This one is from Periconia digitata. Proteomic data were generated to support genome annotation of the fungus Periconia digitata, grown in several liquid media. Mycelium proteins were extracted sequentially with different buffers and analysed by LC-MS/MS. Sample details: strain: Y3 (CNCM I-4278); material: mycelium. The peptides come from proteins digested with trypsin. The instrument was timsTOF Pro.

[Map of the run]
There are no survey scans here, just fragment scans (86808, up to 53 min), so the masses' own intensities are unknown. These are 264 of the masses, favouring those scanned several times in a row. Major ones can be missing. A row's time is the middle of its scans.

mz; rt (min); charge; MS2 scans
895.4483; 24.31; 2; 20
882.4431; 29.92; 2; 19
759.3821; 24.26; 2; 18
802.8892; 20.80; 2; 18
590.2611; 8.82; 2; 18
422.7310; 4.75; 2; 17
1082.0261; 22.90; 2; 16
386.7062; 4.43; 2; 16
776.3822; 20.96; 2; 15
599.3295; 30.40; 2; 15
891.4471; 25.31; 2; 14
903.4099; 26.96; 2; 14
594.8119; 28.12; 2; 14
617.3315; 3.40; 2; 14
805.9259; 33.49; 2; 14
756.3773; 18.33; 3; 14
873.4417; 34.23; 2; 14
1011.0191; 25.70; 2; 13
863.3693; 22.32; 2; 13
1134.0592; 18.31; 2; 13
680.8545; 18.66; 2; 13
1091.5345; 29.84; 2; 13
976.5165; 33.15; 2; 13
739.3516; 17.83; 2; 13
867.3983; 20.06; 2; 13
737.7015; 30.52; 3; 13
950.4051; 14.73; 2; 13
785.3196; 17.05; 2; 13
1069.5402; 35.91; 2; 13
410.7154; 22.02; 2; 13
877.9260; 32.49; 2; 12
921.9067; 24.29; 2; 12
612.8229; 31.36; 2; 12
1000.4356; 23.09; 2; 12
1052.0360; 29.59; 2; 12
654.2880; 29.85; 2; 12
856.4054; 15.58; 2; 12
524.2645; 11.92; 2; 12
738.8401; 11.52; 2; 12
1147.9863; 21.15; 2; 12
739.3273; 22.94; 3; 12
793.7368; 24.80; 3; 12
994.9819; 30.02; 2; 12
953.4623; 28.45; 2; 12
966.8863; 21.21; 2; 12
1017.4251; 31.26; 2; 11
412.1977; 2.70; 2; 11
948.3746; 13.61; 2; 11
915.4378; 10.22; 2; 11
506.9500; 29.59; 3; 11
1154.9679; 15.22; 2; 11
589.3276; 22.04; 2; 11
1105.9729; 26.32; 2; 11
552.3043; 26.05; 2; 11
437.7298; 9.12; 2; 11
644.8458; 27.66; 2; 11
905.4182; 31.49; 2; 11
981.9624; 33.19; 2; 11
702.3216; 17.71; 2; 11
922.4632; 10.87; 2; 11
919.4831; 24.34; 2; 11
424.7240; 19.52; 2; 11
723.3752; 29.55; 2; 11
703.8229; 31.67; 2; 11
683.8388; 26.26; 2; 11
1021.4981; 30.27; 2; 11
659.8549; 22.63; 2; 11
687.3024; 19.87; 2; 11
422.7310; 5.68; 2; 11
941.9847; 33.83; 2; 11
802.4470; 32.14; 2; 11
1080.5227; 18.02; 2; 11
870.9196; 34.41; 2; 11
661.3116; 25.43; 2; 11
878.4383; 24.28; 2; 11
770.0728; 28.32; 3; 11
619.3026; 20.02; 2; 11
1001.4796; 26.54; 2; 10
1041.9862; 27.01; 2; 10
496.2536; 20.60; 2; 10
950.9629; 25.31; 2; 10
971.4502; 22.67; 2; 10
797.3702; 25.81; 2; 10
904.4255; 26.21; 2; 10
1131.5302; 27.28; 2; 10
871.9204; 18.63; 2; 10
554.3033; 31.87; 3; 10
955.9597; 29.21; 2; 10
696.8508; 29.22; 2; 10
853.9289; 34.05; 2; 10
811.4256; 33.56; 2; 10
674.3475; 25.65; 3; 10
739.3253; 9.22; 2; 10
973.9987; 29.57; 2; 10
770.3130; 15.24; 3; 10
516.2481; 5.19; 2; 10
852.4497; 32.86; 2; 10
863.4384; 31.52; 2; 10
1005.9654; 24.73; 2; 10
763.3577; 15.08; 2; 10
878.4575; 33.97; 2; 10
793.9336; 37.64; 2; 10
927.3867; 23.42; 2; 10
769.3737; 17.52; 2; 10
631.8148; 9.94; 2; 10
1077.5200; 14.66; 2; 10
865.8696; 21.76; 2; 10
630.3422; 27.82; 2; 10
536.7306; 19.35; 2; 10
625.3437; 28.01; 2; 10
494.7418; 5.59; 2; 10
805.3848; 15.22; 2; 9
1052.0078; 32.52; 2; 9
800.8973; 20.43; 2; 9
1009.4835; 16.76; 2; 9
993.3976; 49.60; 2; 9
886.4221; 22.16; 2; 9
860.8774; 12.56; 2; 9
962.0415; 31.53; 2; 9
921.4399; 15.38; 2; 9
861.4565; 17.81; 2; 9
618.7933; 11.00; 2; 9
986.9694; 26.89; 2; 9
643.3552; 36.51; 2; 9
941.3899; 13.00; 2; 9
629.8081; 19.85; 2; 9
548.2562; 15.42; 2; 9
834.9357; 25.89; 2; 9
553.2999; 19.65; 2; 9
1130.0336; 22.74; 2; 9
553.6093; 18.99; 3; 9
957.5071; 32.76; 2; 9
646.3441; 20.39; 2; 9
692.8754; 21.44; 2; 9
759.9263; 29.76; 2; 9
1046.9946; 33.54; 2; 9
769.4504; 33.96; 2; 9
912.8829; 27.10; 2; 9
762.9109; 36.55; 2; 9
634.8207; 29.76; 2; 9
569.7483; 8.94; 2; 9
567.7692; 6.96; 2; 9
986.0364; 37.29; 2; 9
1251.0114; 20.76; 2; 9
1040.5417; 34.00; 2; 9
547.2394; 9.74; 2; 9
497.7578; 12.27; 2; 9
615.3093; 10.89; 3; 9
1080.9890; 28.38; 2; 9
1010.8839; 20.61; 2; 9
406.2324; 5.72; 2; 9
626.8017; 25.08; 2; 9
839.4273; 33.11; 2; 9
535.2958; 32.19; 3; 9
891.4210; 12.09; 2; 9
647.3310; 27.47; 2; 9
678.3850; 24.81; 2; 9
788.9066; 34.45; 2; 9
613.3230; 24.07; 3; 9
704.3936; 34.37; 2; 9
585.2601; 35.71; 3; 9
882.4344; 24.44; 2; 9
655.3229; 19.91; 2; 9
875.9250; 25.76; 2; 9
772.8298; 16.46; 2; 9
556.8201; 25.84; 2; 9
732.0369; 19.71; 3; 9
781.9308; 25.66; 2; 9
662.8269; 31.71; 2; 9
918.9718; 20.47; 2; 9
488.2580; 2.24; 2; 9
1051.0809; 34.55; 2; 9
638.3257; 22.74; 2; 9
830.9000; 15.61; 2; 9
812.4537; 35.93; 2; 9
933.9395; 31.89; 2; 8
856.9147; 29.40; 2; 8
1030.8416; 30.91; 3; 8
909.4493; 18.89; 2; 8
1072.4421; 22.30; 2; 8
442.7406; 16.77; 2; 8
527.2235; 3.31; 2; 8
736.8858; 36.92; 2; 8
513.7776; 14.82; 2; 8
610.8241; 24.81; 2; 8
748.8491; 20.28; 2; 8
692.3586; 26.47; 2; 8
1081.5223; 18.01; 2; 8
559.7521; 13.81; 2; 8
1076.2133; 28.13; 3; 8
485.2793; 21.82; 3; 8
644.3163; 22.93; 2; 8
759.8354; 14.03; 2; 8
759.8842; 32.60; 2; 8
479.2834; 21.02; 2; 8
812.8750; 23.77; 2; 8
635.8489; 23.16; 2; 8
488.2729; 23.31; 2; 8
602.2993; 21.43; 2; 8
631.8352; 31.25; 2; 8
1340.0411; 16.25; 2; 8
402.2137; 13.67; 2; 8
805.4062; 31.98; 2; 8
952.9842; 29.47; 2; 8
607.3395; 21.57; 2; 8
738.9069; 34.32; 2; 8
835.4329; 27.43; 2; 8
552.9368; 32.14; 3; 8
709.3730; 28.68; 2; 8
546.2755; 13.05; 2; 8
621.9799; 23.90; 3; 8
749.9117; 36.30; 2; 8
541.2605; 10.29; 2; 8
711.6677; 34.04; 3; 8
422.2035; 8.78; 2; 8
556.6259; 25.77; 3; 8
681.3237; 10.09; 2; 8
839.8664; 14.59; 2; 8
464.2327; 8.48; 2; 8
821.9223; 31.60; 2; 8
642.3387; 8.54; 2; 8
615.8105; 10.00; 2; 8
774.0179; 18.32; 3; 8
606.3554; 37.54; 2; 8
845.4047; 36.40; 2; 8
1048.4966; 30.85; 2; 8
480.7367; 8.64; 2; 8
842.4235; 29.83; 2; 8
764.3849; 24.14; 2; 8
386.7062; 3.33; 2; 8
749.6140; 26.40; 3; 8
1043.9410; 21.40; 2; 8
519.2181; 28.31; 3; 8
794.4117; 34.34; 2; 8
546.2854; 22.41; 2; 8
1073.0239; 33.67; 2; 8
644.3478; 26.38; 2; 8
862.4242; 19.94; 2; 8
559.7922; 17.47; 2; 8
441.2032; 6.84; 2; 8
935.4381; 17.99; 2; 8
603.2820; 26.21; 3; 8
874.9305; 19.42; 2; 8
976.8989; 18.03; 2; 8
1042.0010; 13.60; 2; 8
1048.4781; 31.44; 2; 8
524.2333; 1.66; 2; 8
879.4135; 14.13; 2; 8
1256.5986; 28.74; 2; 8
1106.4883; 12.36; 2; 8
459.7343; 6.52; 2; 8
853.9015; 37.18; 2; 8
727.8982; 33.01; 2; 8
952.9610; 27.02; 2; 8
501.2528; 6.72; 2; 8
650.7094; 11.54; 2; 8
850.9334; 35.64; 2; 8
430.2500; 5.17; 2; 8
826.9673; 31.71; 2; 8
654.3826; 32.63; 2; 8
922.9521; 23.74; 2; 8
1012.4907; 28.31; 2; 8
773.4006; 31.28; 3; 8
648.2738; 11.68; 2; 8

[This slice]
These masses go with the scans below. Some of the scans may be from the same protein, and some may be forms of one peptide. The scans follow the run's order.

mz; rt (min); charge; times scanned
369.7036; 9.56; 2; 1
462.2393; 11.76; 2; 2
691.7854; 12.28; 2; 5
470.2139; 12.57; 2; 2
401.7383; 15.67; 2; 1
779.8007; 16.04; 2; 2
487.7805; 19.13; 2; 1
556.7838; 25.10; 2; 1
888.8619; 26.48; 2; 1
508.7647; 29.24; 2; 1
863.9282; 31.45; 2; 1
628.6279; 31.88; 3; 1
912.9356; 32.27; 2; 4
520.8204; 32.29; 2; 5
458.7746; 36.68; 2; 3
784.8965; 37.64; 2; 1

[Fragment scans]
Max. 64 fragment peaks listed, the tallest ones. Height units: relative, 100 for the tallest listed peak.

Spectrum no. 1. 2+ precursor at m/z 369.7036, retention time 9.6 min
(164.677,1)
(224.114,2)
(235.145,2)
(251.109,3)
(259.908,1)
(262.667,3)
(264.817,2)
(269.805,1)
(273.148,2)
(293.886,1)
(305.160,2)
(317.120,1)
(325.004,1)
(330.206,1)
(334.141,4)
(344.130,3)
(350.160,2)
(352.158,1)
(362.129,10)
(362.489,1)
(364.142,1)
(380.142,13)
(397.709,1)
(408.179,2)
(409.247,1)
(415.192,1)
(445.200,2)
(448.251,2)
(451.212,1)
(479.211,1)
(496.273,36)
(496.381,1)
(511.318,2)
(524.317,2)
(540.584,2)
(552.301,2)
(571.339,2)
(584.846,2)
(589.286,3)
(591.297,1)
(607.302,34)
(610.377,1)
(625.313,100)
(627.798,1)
Candidate: unassigned

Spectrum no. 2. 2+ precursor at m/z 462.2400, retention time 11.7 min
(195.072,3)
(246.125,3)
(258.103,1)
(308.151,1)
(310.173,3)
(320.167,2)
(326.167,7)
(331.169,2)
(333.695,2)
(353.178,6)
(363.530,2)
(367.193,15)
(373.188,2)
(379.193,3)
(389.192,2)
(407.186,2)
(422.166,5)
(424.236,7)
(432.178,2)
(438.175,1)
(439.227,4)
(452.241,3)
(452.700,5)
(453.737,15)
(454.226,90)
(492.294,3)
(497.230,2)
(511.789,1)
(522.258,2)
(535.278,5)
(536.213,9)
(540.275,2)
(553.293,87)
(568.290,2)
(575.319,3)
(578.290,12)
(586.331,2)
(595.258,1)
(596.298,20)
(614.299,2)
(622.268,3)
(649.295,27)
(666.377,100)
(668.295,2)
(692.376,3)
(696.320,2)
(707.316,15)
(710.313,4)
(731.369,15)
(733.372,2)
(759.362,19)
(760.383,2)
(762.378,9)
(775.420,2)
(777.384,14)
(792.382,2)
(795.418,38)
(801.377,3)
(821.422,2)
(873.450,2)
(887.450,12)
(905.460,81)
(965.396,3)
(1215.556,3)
Candidate: QEIVSGYK
P(correct): 99%
Protein: FAD-binding FR-type domain-containing protein (PDIGIT_LOCUS2282, A0A9W4U7T9)
Assigned peaks: 258.10 -> b2; 310.17 -> y2; 333.70 -> y6++; 353.18 -> b3-H2O; 367.19 -> y3; 407.19 -> int VSGY; 454.23 -> y4; 535.28 -> y5-H2O; 553.29 -> y5; 596.30 -> b6-H2O; 666.38 -> y6; 759.36 -> b7-H2O; 795.42 -> y7

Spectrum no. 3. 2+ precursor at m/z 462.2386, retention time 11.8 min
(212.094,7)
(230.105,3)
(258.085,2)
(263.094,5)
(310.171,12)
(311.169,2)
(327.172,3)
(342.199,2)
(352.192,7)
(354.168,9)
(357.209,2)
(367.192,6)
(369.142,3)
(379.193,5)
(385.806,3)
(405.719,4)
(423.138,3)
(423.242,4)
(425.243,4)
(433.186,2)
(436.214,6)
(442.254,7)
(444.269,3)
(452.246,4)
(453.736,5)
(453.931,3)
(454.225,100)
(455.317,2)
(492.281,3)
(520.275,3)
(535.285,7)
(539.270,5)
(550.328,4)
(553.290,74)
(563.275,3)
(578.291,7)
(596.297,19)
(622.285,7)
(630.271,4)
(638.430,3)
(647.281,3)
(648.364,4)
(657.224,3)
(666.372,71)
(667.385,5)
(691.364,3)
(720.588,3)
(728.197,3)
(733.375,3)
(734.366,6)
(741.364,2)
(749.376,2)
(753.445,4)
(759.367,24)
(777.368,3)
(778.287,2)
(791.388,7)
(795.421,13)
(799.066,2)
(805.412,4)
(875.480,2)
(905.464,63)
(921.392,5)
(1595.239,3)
Same precursor as scan 2 and at about the same time. Recurring here: scan 2's y2, y3, y4, y5, y6 and y7.
Candidate: QEIVSGYK
P(correct): 99%
Protein: FAD-binding FR-type domain-containing protein (PDIGIT_LOCUS2282, A0A9W4U7T9)
Assigned peaks: 310.17 -> y2; 342.20 -> int EIV; 357.21 -> int IVSG; 367.19 -> y3; 436.21 -> y4-H2O; 452.25 -> b4-H2O; 454.23 -> y4; 535.29 -> y5-H2O; 539.27 -> b5-H2O; 553.29 -> y5; 596.30 -> b6-H2O; 648.36 -> y6-H2O; 666.37 -> y6; 749.38 -> a7; 777.37 -> b7; 795.42 -> y7

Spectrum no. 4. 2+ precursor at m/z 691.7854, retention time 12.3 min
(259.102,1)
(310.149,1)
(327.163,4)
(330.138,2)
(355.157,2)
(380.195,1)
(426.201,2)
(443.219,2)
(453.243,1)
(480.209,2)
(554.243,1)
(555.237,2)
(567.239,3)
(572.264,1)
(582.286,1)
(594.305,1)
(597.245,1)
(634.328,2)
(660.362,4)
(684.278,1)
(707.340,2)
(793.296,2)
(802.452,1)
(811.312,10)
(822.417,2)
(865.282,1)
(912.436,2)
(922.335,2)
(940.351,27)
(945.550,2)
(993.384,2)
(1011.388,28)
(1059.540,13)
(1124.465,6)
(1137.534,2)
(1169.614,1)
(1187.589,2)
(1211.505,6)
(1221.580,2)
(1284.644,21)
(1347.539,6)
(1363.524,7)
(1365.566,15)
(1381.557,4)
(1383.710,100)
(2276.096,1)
Candidate: GNSLAEEDSSMDK
P(correct): 99%
Protein: FAD-binding FR-type domain-containing protein (PDIGIT_LOCUS2282, A0A9W4U7T9)
Assigned peaks: 259.10 -> b3; 355.16 -> b4-NH3; 426.20 -> b5-NH3; 443.22 -> b5; 480.21 -> y4; 555.24 -> b6-NH3; 567.24 -> y5; 572.26 -> b6; 597.25 -> y11-H2O++; 684.28 -> b7-NH3; 793.30 -> y7-H2O; 811.31 -> y7; 922.34 -> y8-H2O; 940.35 -> y8; 993.38 -> y9-H2O; 1011.39 -> y9; 1124.47 -> y10; 1211.51 -> y11

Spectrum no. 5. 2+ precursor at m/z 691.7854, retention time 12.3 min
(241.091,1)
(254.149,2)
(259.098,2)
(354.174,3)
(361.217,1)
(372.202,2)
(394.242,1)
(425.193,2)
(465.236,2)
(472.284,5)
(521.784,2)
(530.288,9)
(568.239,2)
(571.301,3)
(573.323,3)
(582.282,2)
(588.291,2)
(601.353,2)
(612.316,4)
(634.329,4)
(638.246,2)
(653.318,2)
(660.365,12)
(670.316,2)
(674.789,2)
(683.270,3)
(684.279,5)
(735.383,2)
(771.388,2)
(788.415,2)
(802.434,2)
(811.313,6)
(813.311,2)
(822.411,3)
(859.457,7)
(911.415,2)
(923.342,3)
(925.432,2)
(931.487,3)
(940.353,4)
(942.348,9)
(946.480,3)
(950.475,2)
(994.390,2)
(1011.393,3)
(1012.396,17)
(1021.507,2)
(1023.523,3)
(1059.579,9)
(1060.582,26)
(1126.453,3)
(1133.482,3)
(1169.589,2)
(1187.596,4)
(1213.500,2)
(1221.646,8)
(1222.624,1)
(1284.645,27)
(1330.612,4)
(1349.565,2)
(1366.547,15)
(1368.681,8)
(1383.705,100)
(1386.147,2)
Same precursor as scan 4 and at about the same time. The peaks in common include scan 4's y7, y8 and y9.
Candidate: GNSLAEEDSSMDK
P(correct): 90%
Protein: FAD-binding FR-type domain-containing protein (PDIGIT_LOCUS2282, A0A9W4U7T9)
Assigned peaks: 241.09 -> b3-H2O; 354.17 -> b4-H2O; 683.27 -> precursor-NH3++; 684.28 -> b7-NH3; 811.31 -> y7; 923.34 -> y8-NH3; 940.35 -> y8; 1011.39 -> y9

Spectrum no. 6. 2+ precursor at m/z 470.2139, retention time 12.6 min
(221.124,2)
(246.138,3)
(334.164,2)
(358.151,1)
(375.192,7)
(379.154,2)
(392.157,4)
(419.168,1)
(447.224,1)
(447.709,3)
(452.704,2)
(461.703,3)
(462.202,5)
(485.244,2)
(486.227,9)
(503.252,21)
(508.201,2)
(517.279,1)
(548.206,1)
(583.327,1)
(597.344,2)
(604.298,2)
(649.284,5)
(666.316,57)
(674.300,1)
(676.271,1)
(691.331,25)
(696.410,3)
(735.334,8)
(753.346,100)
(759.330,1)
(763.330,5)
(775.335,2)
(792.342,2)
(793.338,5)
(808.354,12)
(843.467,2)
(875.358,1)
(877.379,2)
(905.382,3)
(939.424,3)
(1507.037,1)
Candidate: WSYQEAR
P(correct): 98%
Protein: FAD-binding FR-type domain-containing protein (PDIGIT_LOCUS2282, A0A9W4U7T9)
Assigned peaks: 375.19 -> y3; 419.17 -> b3-H2O; 461.70 -> precursor-NH3++; 485.24 -> y4-H2O; 486.23 -> y4-NH3; 503.25 -> y4; 508.20 -> int SYQE; 548.21 -> b4-NH3; 649.28 -> y5-NH3; 666.32 -> y5; 676.27 -> b5-H2O; 735.33 -> y6-H2O; 753.35 -> y6

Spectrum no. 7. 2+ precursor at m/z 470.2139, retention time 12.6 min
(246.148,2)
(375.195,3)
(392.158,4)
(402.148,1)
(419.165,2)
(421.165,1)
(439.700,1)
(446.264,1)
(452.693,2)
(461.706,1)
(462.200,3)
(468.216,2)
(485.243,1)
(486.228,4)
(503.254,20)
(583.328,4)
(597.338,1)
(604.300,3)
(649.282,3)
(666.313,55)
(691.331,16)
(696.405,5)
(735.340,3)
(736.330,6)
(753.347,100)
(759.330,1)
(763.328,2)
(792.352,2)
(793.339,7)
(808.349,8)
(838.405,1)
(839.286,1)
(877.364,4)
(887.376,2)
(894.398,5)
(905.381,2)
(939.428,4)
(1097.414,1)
The same precursor as scan 6 and at about the same time. Shared peaks include that scan's y3, y4, y5 and y6.
Candidate: WSYQEAR
P(correct): 99%
Protein: FAD-binding FR-type domain-containing protein (PDIGIT_LOCUS2282, A0A9W4U7T9)
Assigned peaks: 375.20 -> y3; 419.17 -> b3-H2O; 461.71 -> precursor-NH3++; 485.24 -> y4-H2O; 486.23 -> y4-NH3; 503.25 -> y4; 649.28 -> y5-NH3; 666.31 -> y5; 735.34 -> y6-H2O; 736.33 -> y6-NH3; 753.35 -> y6; 939.43 -> precursor

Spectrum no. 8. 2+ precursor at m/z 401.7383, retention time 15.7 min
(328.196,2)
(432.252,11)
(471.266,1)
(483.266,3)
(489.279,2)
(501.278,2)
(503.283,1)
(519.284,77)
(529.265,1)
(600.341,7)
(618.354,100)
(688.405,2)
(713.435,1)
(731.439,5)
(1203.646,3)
Candidate: ALVSSLGR
P(correct): 99%
Protein: FAD-binding FR-type domain-containing protein (PDIGIT_LOCUS2282, A0A9W4U7T9)
Assigned peaks: 328.20 -> y3-NH3; 432.25 -> y4; 501.28 -> y5-H2O; 519.28 -> y5; 600.34 -> y6-H2O; 618.35 -> y6; 713.44 -> y7-H2O; 731.44 -> y7

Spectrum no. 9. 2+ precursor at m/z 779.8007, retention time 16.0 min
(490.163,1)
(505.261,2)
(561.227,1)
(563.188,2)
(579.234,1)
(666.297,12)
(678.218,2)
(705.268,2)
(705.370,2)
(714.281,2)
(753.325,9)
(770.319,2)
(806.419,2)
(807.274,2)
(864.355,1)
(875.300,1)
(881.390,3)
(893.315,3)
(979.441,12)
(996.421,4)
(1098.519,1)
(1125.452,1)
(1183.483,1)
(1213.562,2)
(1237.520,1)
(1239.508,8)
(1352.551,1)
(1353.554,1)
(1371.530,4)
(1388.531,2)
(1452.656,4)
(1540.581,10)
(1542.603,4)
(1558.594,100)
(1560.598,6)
Candidate: MGMGGEDQSPYC(+57.02)AR
P(correct): 99%
Protein: FAD-binding FR-type domain-containing protein (PDIGIT_LOCUS2282, A0A9W4U7T9)
Assigned peaks: 563.19 -> b6; 666.30 -> y5; 678.22 -> b7; 705.27 -> y13-H2O++; 714.28 -> y13++; 753.33 -> y6; 864.36 -> y7-NH3; 875.30 -> b9-H2O; 881.39 -> y7; 893.32 -> b9; 996.42 -> y8; 1125.45 -> y9; 1239.51 -> y11; 1352.55 -> y12-H2O; 1353.55 -> y12-H2O M+1; 1558.59 -> precursor

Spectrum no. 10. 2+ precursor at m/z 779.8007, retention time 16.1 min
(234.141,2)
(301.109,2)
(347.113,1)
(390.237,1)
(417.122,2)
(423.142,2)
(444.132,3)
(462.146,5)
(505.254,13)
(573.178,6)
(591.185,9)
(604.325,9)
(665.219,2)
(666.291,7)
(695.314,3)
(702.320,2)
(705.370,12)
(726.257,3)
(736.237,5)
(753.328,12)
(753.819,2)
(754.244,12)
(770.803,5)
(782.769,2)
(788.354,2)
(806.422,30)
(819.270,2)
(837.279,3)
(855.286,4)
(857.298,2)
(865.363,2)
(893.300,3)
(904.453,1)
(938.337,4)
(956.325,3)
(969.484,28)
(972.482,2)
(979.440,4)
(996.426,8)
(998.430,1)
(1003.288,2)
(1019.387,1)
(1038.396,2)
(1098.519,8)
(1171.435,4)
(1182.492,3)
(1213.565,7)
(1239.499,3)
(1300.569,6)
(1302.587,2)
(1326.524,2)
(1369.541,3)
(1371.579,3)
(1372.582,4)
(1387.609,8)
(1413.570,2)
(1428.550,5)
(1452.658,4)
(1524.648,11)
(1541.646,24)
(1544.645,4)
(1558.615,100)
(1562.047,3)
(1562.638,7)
Same precursor as scan 9 and at about the same time. The peaks in common include that scan's b9, y5, y6, y8 and y11.
Candidate: MGMGGEDQSPYC(+57.02)AR
P(correct): 75%
Next best: something unlisted (prob. 25%)
Protein: FAD-binding FR-type domain-containing protein (PDIGIT_LOCUS2282, A0A9W4U7T9), if the peptide is right
Assigned peaks: 666.29 -> y5; 753.33 -> y6; 770.80 -> precursor-H2O++; 893.30 -> b9; 996.43 -> y8; 1182.49 -> y10; 1239.50 -> y11

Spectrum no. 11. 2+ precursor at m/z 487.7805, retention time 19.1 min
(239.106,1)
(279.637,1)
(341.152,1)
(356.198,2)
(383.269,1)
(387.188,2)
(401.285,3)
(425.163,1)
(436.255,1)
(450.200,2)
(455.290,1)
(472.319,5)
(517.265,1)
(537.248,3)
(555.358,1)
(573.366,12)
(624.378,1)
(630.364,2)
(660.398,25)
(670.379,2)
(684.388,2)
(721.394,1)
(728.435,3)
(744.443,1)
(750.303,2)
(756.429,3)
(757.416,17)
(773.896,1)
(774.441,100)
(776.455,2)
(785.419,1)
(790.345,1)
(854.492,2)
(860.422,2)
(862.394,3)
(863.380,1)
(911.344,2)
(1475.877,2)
Candidate: SINSTALLR
P(correct): 99%
Protein: FAD-binding FR-type domain-containing protein (PDIGIT_LOCUS2282, A0A9W4U7T9)
Assigned peaks: 401.29 -> y3; 455.29 -> y4-NH3; 472.32 -> y4; 555.36 -> y5-H2O; 573.37 -> y5; 660.40 -> y6; 756.43 -> y7-H2O; 757.42 -> y7-NH3; 774.44 -> y7

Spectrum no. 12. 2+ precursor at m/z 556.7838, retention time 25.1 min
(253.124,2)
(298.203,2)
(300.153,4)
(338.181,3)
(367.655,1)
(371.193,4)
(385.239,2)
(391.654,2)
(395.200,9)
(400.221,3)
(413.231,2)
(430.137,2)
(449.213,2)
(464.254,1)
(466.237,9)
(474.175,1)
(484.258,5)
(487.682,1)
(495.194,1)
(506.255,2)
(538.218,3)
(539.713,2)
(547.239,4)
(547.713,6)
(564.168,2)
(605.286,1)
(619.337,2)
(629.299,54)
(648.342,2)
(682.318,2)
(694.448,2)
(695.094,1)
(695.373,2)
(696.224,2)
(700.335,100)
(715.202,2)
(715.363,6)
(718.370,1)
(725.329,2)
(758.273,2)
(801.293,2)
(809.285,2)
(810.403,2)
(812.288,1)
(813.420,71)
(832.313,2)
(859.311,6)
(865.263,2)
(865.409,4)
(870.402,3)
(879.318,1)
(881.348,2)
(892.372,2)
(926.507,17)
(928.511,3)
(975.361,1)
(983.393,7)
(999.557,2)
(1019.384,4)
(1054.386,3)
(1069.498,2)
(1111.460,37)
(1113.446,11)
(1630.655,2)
Candidate: GEILAYAGYR
P(correct): 99%
Protein: FAD-binding FR-type domain-containing protein (PDIGIT_LOCUS2282, A0A9W4U7T9)
Assigned peaks: 300.15 -> b3; 338.18 -> y2; 395.20 -> y3; 449.21 -> y4-NH3; 466.24 -> y4; 629.30 -> y5; 700.34 -> y6; 718.37 -> b7; 813.42 -> y7; 926.51 -> y8

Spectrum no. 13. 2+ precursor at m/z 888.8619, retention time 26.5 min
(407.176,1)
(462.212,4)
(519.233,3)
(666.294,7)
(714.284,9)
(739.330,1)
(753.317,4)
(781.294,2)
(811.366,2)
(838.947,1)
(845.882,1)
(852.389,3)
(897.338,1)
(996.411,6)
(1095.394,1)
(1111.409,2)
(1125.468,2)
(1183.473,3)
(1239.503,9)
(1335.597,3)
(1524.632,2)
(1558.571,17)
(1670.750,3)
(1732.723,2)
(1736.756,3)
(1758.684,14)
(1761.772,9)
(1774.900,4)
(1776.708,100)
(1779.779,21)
Relative to scan 9, this peptide measures about 218.12 Da heavier. Shared peaks include that scan's y5, y6, y8, y9, y11 and y13++. Moved by the same mass: that scan's b6 to 781.29 (b8 here).
Candidate: AFMGMGGEDQSPYC(+57.02)AR
P(correct): 90%
Protein: FAD-binding FR-type domain-containing protein (PDIGIT_LOCUS2282, A0A9W4U7T9)
Assigned peaks: 407.18 -> b4; 666.29 -> y5; 714.28 -> y13++; 753.32 -> y6; 781.29 -> b8; 996.41 -> y8; 1111.41 -> b11; 1125.47 -> y9; 1239.50 -> y11; 1558.57 -> y14; 1776.71 -> precursor

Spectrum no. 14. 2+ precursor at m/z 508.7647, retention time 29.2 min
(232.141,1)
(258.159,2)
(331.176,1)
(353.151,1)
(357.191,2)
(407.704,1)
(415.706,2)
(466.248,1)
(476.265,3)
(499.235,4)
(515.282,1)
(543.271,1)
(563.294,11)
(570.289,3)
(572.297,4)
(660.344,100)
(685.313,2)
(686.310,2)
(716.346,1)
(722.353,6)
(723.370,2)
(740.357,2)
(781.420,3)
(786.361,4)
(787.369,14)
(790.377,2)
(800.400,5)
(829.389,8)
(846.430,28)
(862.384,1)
Candidate: AVWPSMIGR
P(correct): 99%
Protein: FAD-binding FR-type domain-containing protein (PDIGIT_LOCUS2282, A0A9W4U7T9)
Assigned peaks: 232.14 -> y2; 357.19 -> b3; 476.27 -> y4; 563.29 -> y5; 660.34 -> y6; 829.39 -> y7-NH3; 846.43 -> y7

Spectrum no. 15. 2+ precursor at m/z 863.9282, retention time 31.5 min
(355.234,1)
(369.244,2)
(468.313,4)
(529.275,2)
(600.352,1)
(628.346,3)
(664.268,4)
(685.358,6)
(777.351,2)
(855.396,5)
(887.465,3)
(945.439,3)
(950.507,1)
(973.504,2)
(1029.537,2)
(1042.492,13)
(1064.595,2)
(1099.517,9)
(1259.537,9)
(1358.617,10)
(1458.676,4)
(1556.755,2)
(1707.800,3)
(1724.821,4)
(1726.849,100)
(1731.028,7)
Candidate: IGVVVC(+57.02)GPPALC(+57.02)DDVR
P(correct): 99%
Protein: FAD-binding FR-type domain-containing protein (PDIGIT_LOCUS2282, A0A9W4U7T9)
Assigned peaks: 355.23 -> int GVVV; 369.24 -> b4; 468.31 -> b5; 600.35 -> a6; 628.35 -> b6; 664.27 -> y5; 685.36 -> b7; 777.35 -> y6; 945.44 -> y8; 950.51 -> b10; 1042.49 -> y9; 1099.52 -> y10; 1259.54 -> y11; 1358.62 -> y12; 1556.76 -> y14; 1726.85 -> precursor

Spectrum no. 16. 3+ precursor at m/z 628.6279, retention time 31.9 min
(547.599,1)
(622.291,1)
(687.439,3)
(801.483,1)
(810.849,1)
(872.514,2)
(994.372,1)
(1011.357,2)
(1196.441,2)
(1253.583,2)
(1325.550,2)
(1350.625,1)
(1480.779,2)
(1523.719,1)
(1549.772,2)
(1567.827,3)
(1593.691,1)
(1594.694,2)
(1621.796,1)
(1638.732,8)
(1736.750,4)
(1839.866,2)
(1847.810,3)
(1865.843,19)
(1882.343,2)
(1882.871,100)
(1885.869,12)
Candidate: no peptide assigned

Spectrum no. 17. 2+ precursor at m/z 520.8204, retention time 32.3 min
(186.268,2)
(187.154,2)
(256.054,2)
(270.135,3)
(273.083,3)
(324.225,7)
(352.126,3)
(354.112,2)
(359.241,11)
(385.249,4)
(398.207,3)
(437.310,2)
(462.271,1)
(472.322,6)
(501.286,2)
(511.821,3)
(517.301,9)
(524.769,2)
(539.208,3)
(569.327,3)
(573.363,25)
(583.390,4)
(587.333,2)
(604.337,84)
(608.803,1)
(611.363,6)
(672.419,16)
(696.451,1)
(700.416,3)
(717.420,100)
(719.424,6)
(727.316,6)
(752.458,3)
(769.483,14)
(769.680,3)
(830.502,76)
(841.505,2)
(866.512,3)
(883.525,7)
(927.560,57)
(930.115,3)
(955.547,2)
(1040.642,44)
Candidate: LPILSSLAAR
P(correct): 99%
Protein: FAD-binding FR-type domain-containing protein (PDIGIT_LOCUS2282, A0A9W4U7T9)
Assigned peaks: 324.23 -> b3; 437.31 -> b4; 511.82 -> precursor-H2O++; 517.30 -> y5; 604.34 -> y6; 611.36 -> b6; 717.42 -> y7; 830.50 -> y8; 927.56 -> y9; 1040.64 -> precursor

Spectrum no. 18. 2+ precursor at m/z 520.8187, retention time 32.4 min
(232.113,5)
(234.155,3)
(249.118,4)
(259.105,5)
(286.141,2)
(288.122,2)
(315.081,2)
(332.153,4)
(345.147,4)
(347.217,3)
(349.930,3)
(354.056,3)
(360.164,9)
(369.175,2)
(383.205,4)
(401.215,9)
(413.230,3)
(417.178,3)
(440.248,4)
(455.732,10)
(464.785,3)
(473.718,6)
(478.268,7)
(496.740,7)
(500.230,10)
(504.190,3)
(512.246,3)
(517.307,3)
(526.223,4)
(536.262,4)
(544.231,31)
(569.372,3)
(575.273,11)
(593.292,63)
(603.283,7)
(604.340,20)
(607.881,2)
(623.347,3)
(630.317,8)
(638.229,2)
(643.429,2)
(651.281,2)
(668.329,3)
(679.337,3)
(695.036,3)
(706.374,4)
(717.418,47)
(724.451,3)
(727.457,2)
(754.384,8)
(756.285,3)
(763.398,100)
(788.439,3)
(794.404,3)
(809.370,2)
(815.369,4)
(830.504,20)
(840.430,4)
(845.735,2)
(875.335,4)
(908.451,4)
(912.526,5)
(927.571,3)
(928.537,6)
The same precursor as scan 17 and at about the same time. The peaks in common include scan 17's y5, y6, y7, y8 and y9.
Candidate: LPILSSLAAR
P(correct): 99%
Protein: FAD-binding FR-type domain-containing protein (PDIGIT_LOCUS2282, A0A9W4U7T9)
Assigned peaks: 517.31 -> y5; 604.34 -> y6; 717.42 -> y7; 724.45 -> b7; 830.50 -> y8; 927.57 -> y9

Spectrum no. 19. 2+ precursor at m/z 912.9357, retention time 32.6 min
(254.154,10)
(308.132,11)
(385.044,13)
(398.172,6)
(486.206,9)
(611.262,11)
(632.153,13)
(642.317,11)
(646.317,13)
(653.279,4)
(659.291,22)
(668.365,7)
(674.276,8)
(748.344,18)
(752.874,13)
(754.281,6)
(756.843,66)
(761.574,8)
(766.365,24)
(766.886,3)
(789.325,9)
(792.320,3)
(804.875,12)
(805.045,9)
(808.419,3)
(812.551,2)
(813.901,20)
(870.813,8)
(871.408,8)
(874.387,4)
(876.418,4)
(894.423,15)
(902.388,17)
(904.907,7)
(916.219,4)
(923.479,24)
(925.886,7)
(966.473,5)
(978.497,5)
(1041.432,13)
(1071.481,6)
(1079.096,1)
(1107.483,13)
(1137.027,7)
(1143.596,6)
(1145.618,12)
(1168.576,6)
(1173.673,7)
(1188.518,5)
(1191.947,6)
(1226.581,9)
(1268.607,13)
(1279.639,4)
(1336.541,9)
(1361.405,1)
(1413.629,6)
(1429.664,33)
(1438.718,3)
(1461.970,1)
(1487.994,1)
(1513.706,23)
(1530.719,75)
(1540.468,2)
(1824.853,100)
Candidate: TSHAYNDIANTAGLTLY
P(correct): 75%
Next best: something unlisted (prob. 25%)
Protein: FAD-binding FR-type domain-containing protein (PDIGIT_LOCUS2282, A0A9W4U7T9), if the peptide is right
Assigned peaks: 308.13 -> b3-H2O; 486.21 -> int HAYN; 674.28 -> b6; 756.84 -> b15-H2O++; 789.33 -> b7; 813.90 -> b16-NH3++; 902.39 -> b8; 923.48 -> y9; 1188.52 -> b11; 1429.66 -> b14; 1513.71 -> b15-NH3; 1530.72 -> b15

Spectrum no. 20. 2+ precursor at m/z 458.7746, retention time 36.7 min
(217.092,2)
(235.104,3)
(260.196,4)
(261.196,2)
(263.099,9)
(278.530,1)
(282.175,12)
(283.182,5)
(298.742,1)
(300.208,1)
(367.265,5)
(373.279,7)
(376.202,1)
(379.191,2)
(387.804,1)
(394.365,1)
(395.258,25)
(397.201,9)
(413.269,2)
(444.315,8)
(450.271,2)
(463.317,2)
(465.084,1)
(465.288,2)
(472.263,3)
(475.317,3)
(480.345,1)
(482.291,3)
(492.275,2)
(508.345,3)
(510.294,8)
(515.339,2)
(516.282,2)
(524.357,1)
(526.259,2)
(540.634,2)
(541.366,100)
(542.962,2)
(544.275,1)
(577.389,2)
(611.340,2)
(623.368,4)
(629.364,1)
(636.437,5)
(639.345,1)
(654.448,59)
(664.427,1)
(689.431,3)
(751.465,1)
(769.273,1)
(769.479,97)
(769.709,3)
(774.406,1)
Candidate: FDLPALLK
P(correct): 99%
Protein: FAD-binding FR-type domain-containing protein (PDIGIT_LOCUS2282, A0A9W4U7T9)
Assigned peaks: 235.10 -> a2; 260.20 -> y2; 263.10 -> b2; 373.28 -> y3; 444.32 -> y4; 450.27 -> precursor-NH3++; 516.28 -> a5; 526.26 -> b5-H2O; 541.37 -> y5; 544.28 -> b5; 639.35 -> b6-H2O; 654.45 -> y6; 751.47 -> y7-H2O; 769.48 -> y7

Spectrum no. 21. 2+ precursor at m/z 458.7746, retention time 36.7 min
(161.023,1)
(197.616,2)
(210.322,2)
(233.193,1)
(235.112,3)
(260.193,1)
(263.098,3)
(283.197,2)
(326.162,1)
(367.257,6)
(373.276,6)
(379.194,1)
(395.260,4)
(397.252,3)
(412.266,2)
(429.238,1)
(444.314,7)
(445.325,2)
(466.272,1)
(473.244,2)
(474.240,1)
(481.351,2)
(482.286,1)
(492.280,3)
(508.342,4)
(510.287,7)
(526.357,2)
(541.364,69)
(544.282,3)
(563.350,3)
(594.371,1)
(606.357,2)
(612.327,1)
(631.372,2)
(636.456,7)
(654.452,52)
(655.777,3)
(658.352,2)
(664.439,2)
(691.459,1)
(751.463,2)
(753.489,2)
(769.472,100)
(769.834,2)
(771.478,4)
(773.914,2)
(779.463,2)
The same precursor as scan 20 and at about the same time. The peaks in common include scan 20's b2, b5, y2, y3, y4, y5, y6 and y7.
Candidate: FDLPALLK
P(correct): 99%
Protein: FAD-binding FR-type domain-containing protein (PDIGIT_LOCUS2282, A0A9W4U7T9)
Assigned peaks: 260.19 -> y2; 263.10 -> b2; 373.28 -> y3; 395.26 -> int LPAL; 444.31 -> y4; 473.24 -> b4; 541.36 -> y5; 544.28 -> b5; 654.45 -> y6; 751.46 -> y7-H2O; 769.47 -> y7

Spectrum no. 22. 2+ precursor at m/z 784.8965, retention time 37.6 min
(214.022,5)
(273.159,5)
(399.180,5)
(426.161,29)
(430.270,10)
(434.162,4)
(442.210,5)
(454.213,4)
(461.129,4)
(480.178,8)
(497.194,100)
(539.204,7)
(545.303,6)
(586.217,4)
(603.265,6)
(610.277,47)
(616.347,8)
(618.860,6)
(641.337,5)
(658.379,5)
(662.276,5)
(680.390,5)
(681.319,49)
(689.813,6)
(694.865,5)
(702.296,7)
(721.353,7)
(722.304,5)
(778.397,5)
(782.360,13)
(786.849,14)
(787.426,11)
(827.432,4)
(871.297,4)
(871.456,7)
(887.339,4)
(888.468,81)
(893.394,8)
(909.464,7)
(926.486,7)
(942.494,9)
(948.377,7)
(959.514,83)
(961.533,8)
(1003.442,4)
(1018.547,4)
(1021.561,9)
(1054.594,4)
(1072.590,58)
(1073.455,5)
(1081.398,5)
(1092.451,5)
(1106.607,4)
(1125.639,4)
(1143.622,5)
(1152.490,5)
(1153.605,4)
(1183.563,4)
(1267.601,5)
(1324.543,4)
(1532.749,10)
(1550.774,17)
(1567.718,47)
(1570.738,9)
Candidate: (-17.03)-QADQALATELDGVVR
P(correct): 99%
Protein: FAD-binding FR-type domain-containing protein (PDIGIT_LOCUS2282, A0A9W4U7T9)
Assigned peaks: 426.16 -> b4; 430.27 -> y4; 480.18 -> b5-NH3; 497.19 -> b5; 545.30 -> y5; 610.28 -> b6; 658.38 -> y6; 681.32 -> b7; 782.36 -> b8; 787.43 -> y7; 871.46 -> y8-NH3; 888.47 -> y8; 893.39 -> b9-H2O; 942.49 -> y9-NH3; 959.51 -> y9; 1054.59 -> y10-H2O; 1072.59 -> y10; 1125.64 -> y11-H2O; 1143.62 -> y11

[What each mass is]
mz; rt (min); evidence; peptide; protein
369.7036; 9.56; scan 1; unknown; -
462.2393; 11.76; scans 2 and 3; QEIVSGYK; FAD-binding FR-type domain-containing protein (A0A9W4U7T9)
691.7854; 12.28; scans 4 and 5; GNSLAEEDSSMDK; FAD-binding FR-type domain-containing protein (A0A9W4U7T9)
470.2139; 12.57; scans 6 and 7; WSYQEAR; FAD-binding FR-type domain-containing protein (A0A9W4U7T9)
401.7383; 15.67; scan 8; ALVSSLGR; FAD-binding FR-type domain-containing protein (A0A9W4U7T9)
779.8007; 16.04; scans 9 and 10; MGMGGEDQSPYC(+57.02)AR; FAD-binding FR-type domain-containing protein (A0A9W4U7T9)
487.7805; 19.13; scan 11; SINSTALLR; FAD-binding FR-type domain-containing protein (A0A9W4U7T9)
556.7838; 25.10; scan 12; GEILAYAGYR; FAD-binding FR-type domain-containing protein (A0A9W4U7T9)
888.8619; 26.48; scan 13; AFMGMGGEDQSPYC(+57.02)AR; FAD-binding FR-type domain-containing protein (A0A9W4U7T9)
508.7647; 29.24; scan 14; AVWPSMIGR; FAD-binding FR-type domain-containing protein (A0A9W4U7T9)
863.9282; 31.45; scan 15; IGVVVC(+57.02)GPPALC(+57.02)DDVR; FAD-binding FR-type domain-containing protein (A0A9W4U7T9)
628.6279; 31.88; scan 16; unknown; -
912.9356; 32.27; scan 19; TSHAYNDIANTAGLTLY (uncertain); FAD-binding FR-type domain-containing protein (A0A9W4U7T9), if the peptide is right
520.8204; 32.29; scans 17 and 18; LPILSSLAAR; FAD-binding FR-type domain-containing protein (A0A9W4U7T9)
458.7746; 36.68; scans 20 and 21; FDLPALLK; FAD-binding FR-type domain-containing protein (A0A9W4U7T9)
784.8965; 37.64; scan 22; (-17.03)-QADQALATELDGVVR; FAD-binding FR-type domain-containing protein (A0A9W4U7T9)

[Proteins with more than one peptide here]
- Scans 2, 3, 4, 5, 6, 7, 8, 9, 11, 12, 13, 14, 15, 17, 18, 20, 21 and 22: 13 peptides of FAD-binding FR-type domain-containing protein (PDIGIT_LOCUS2282, A0A9W4U7T9). These scans cover residues 19-34, 111-117, 186-195, 200-208, 261-270, 478-486, 496-508, 600-614, 627-642 and 644-667 of its 682 residues. Scans 10 and 19 may belong here too.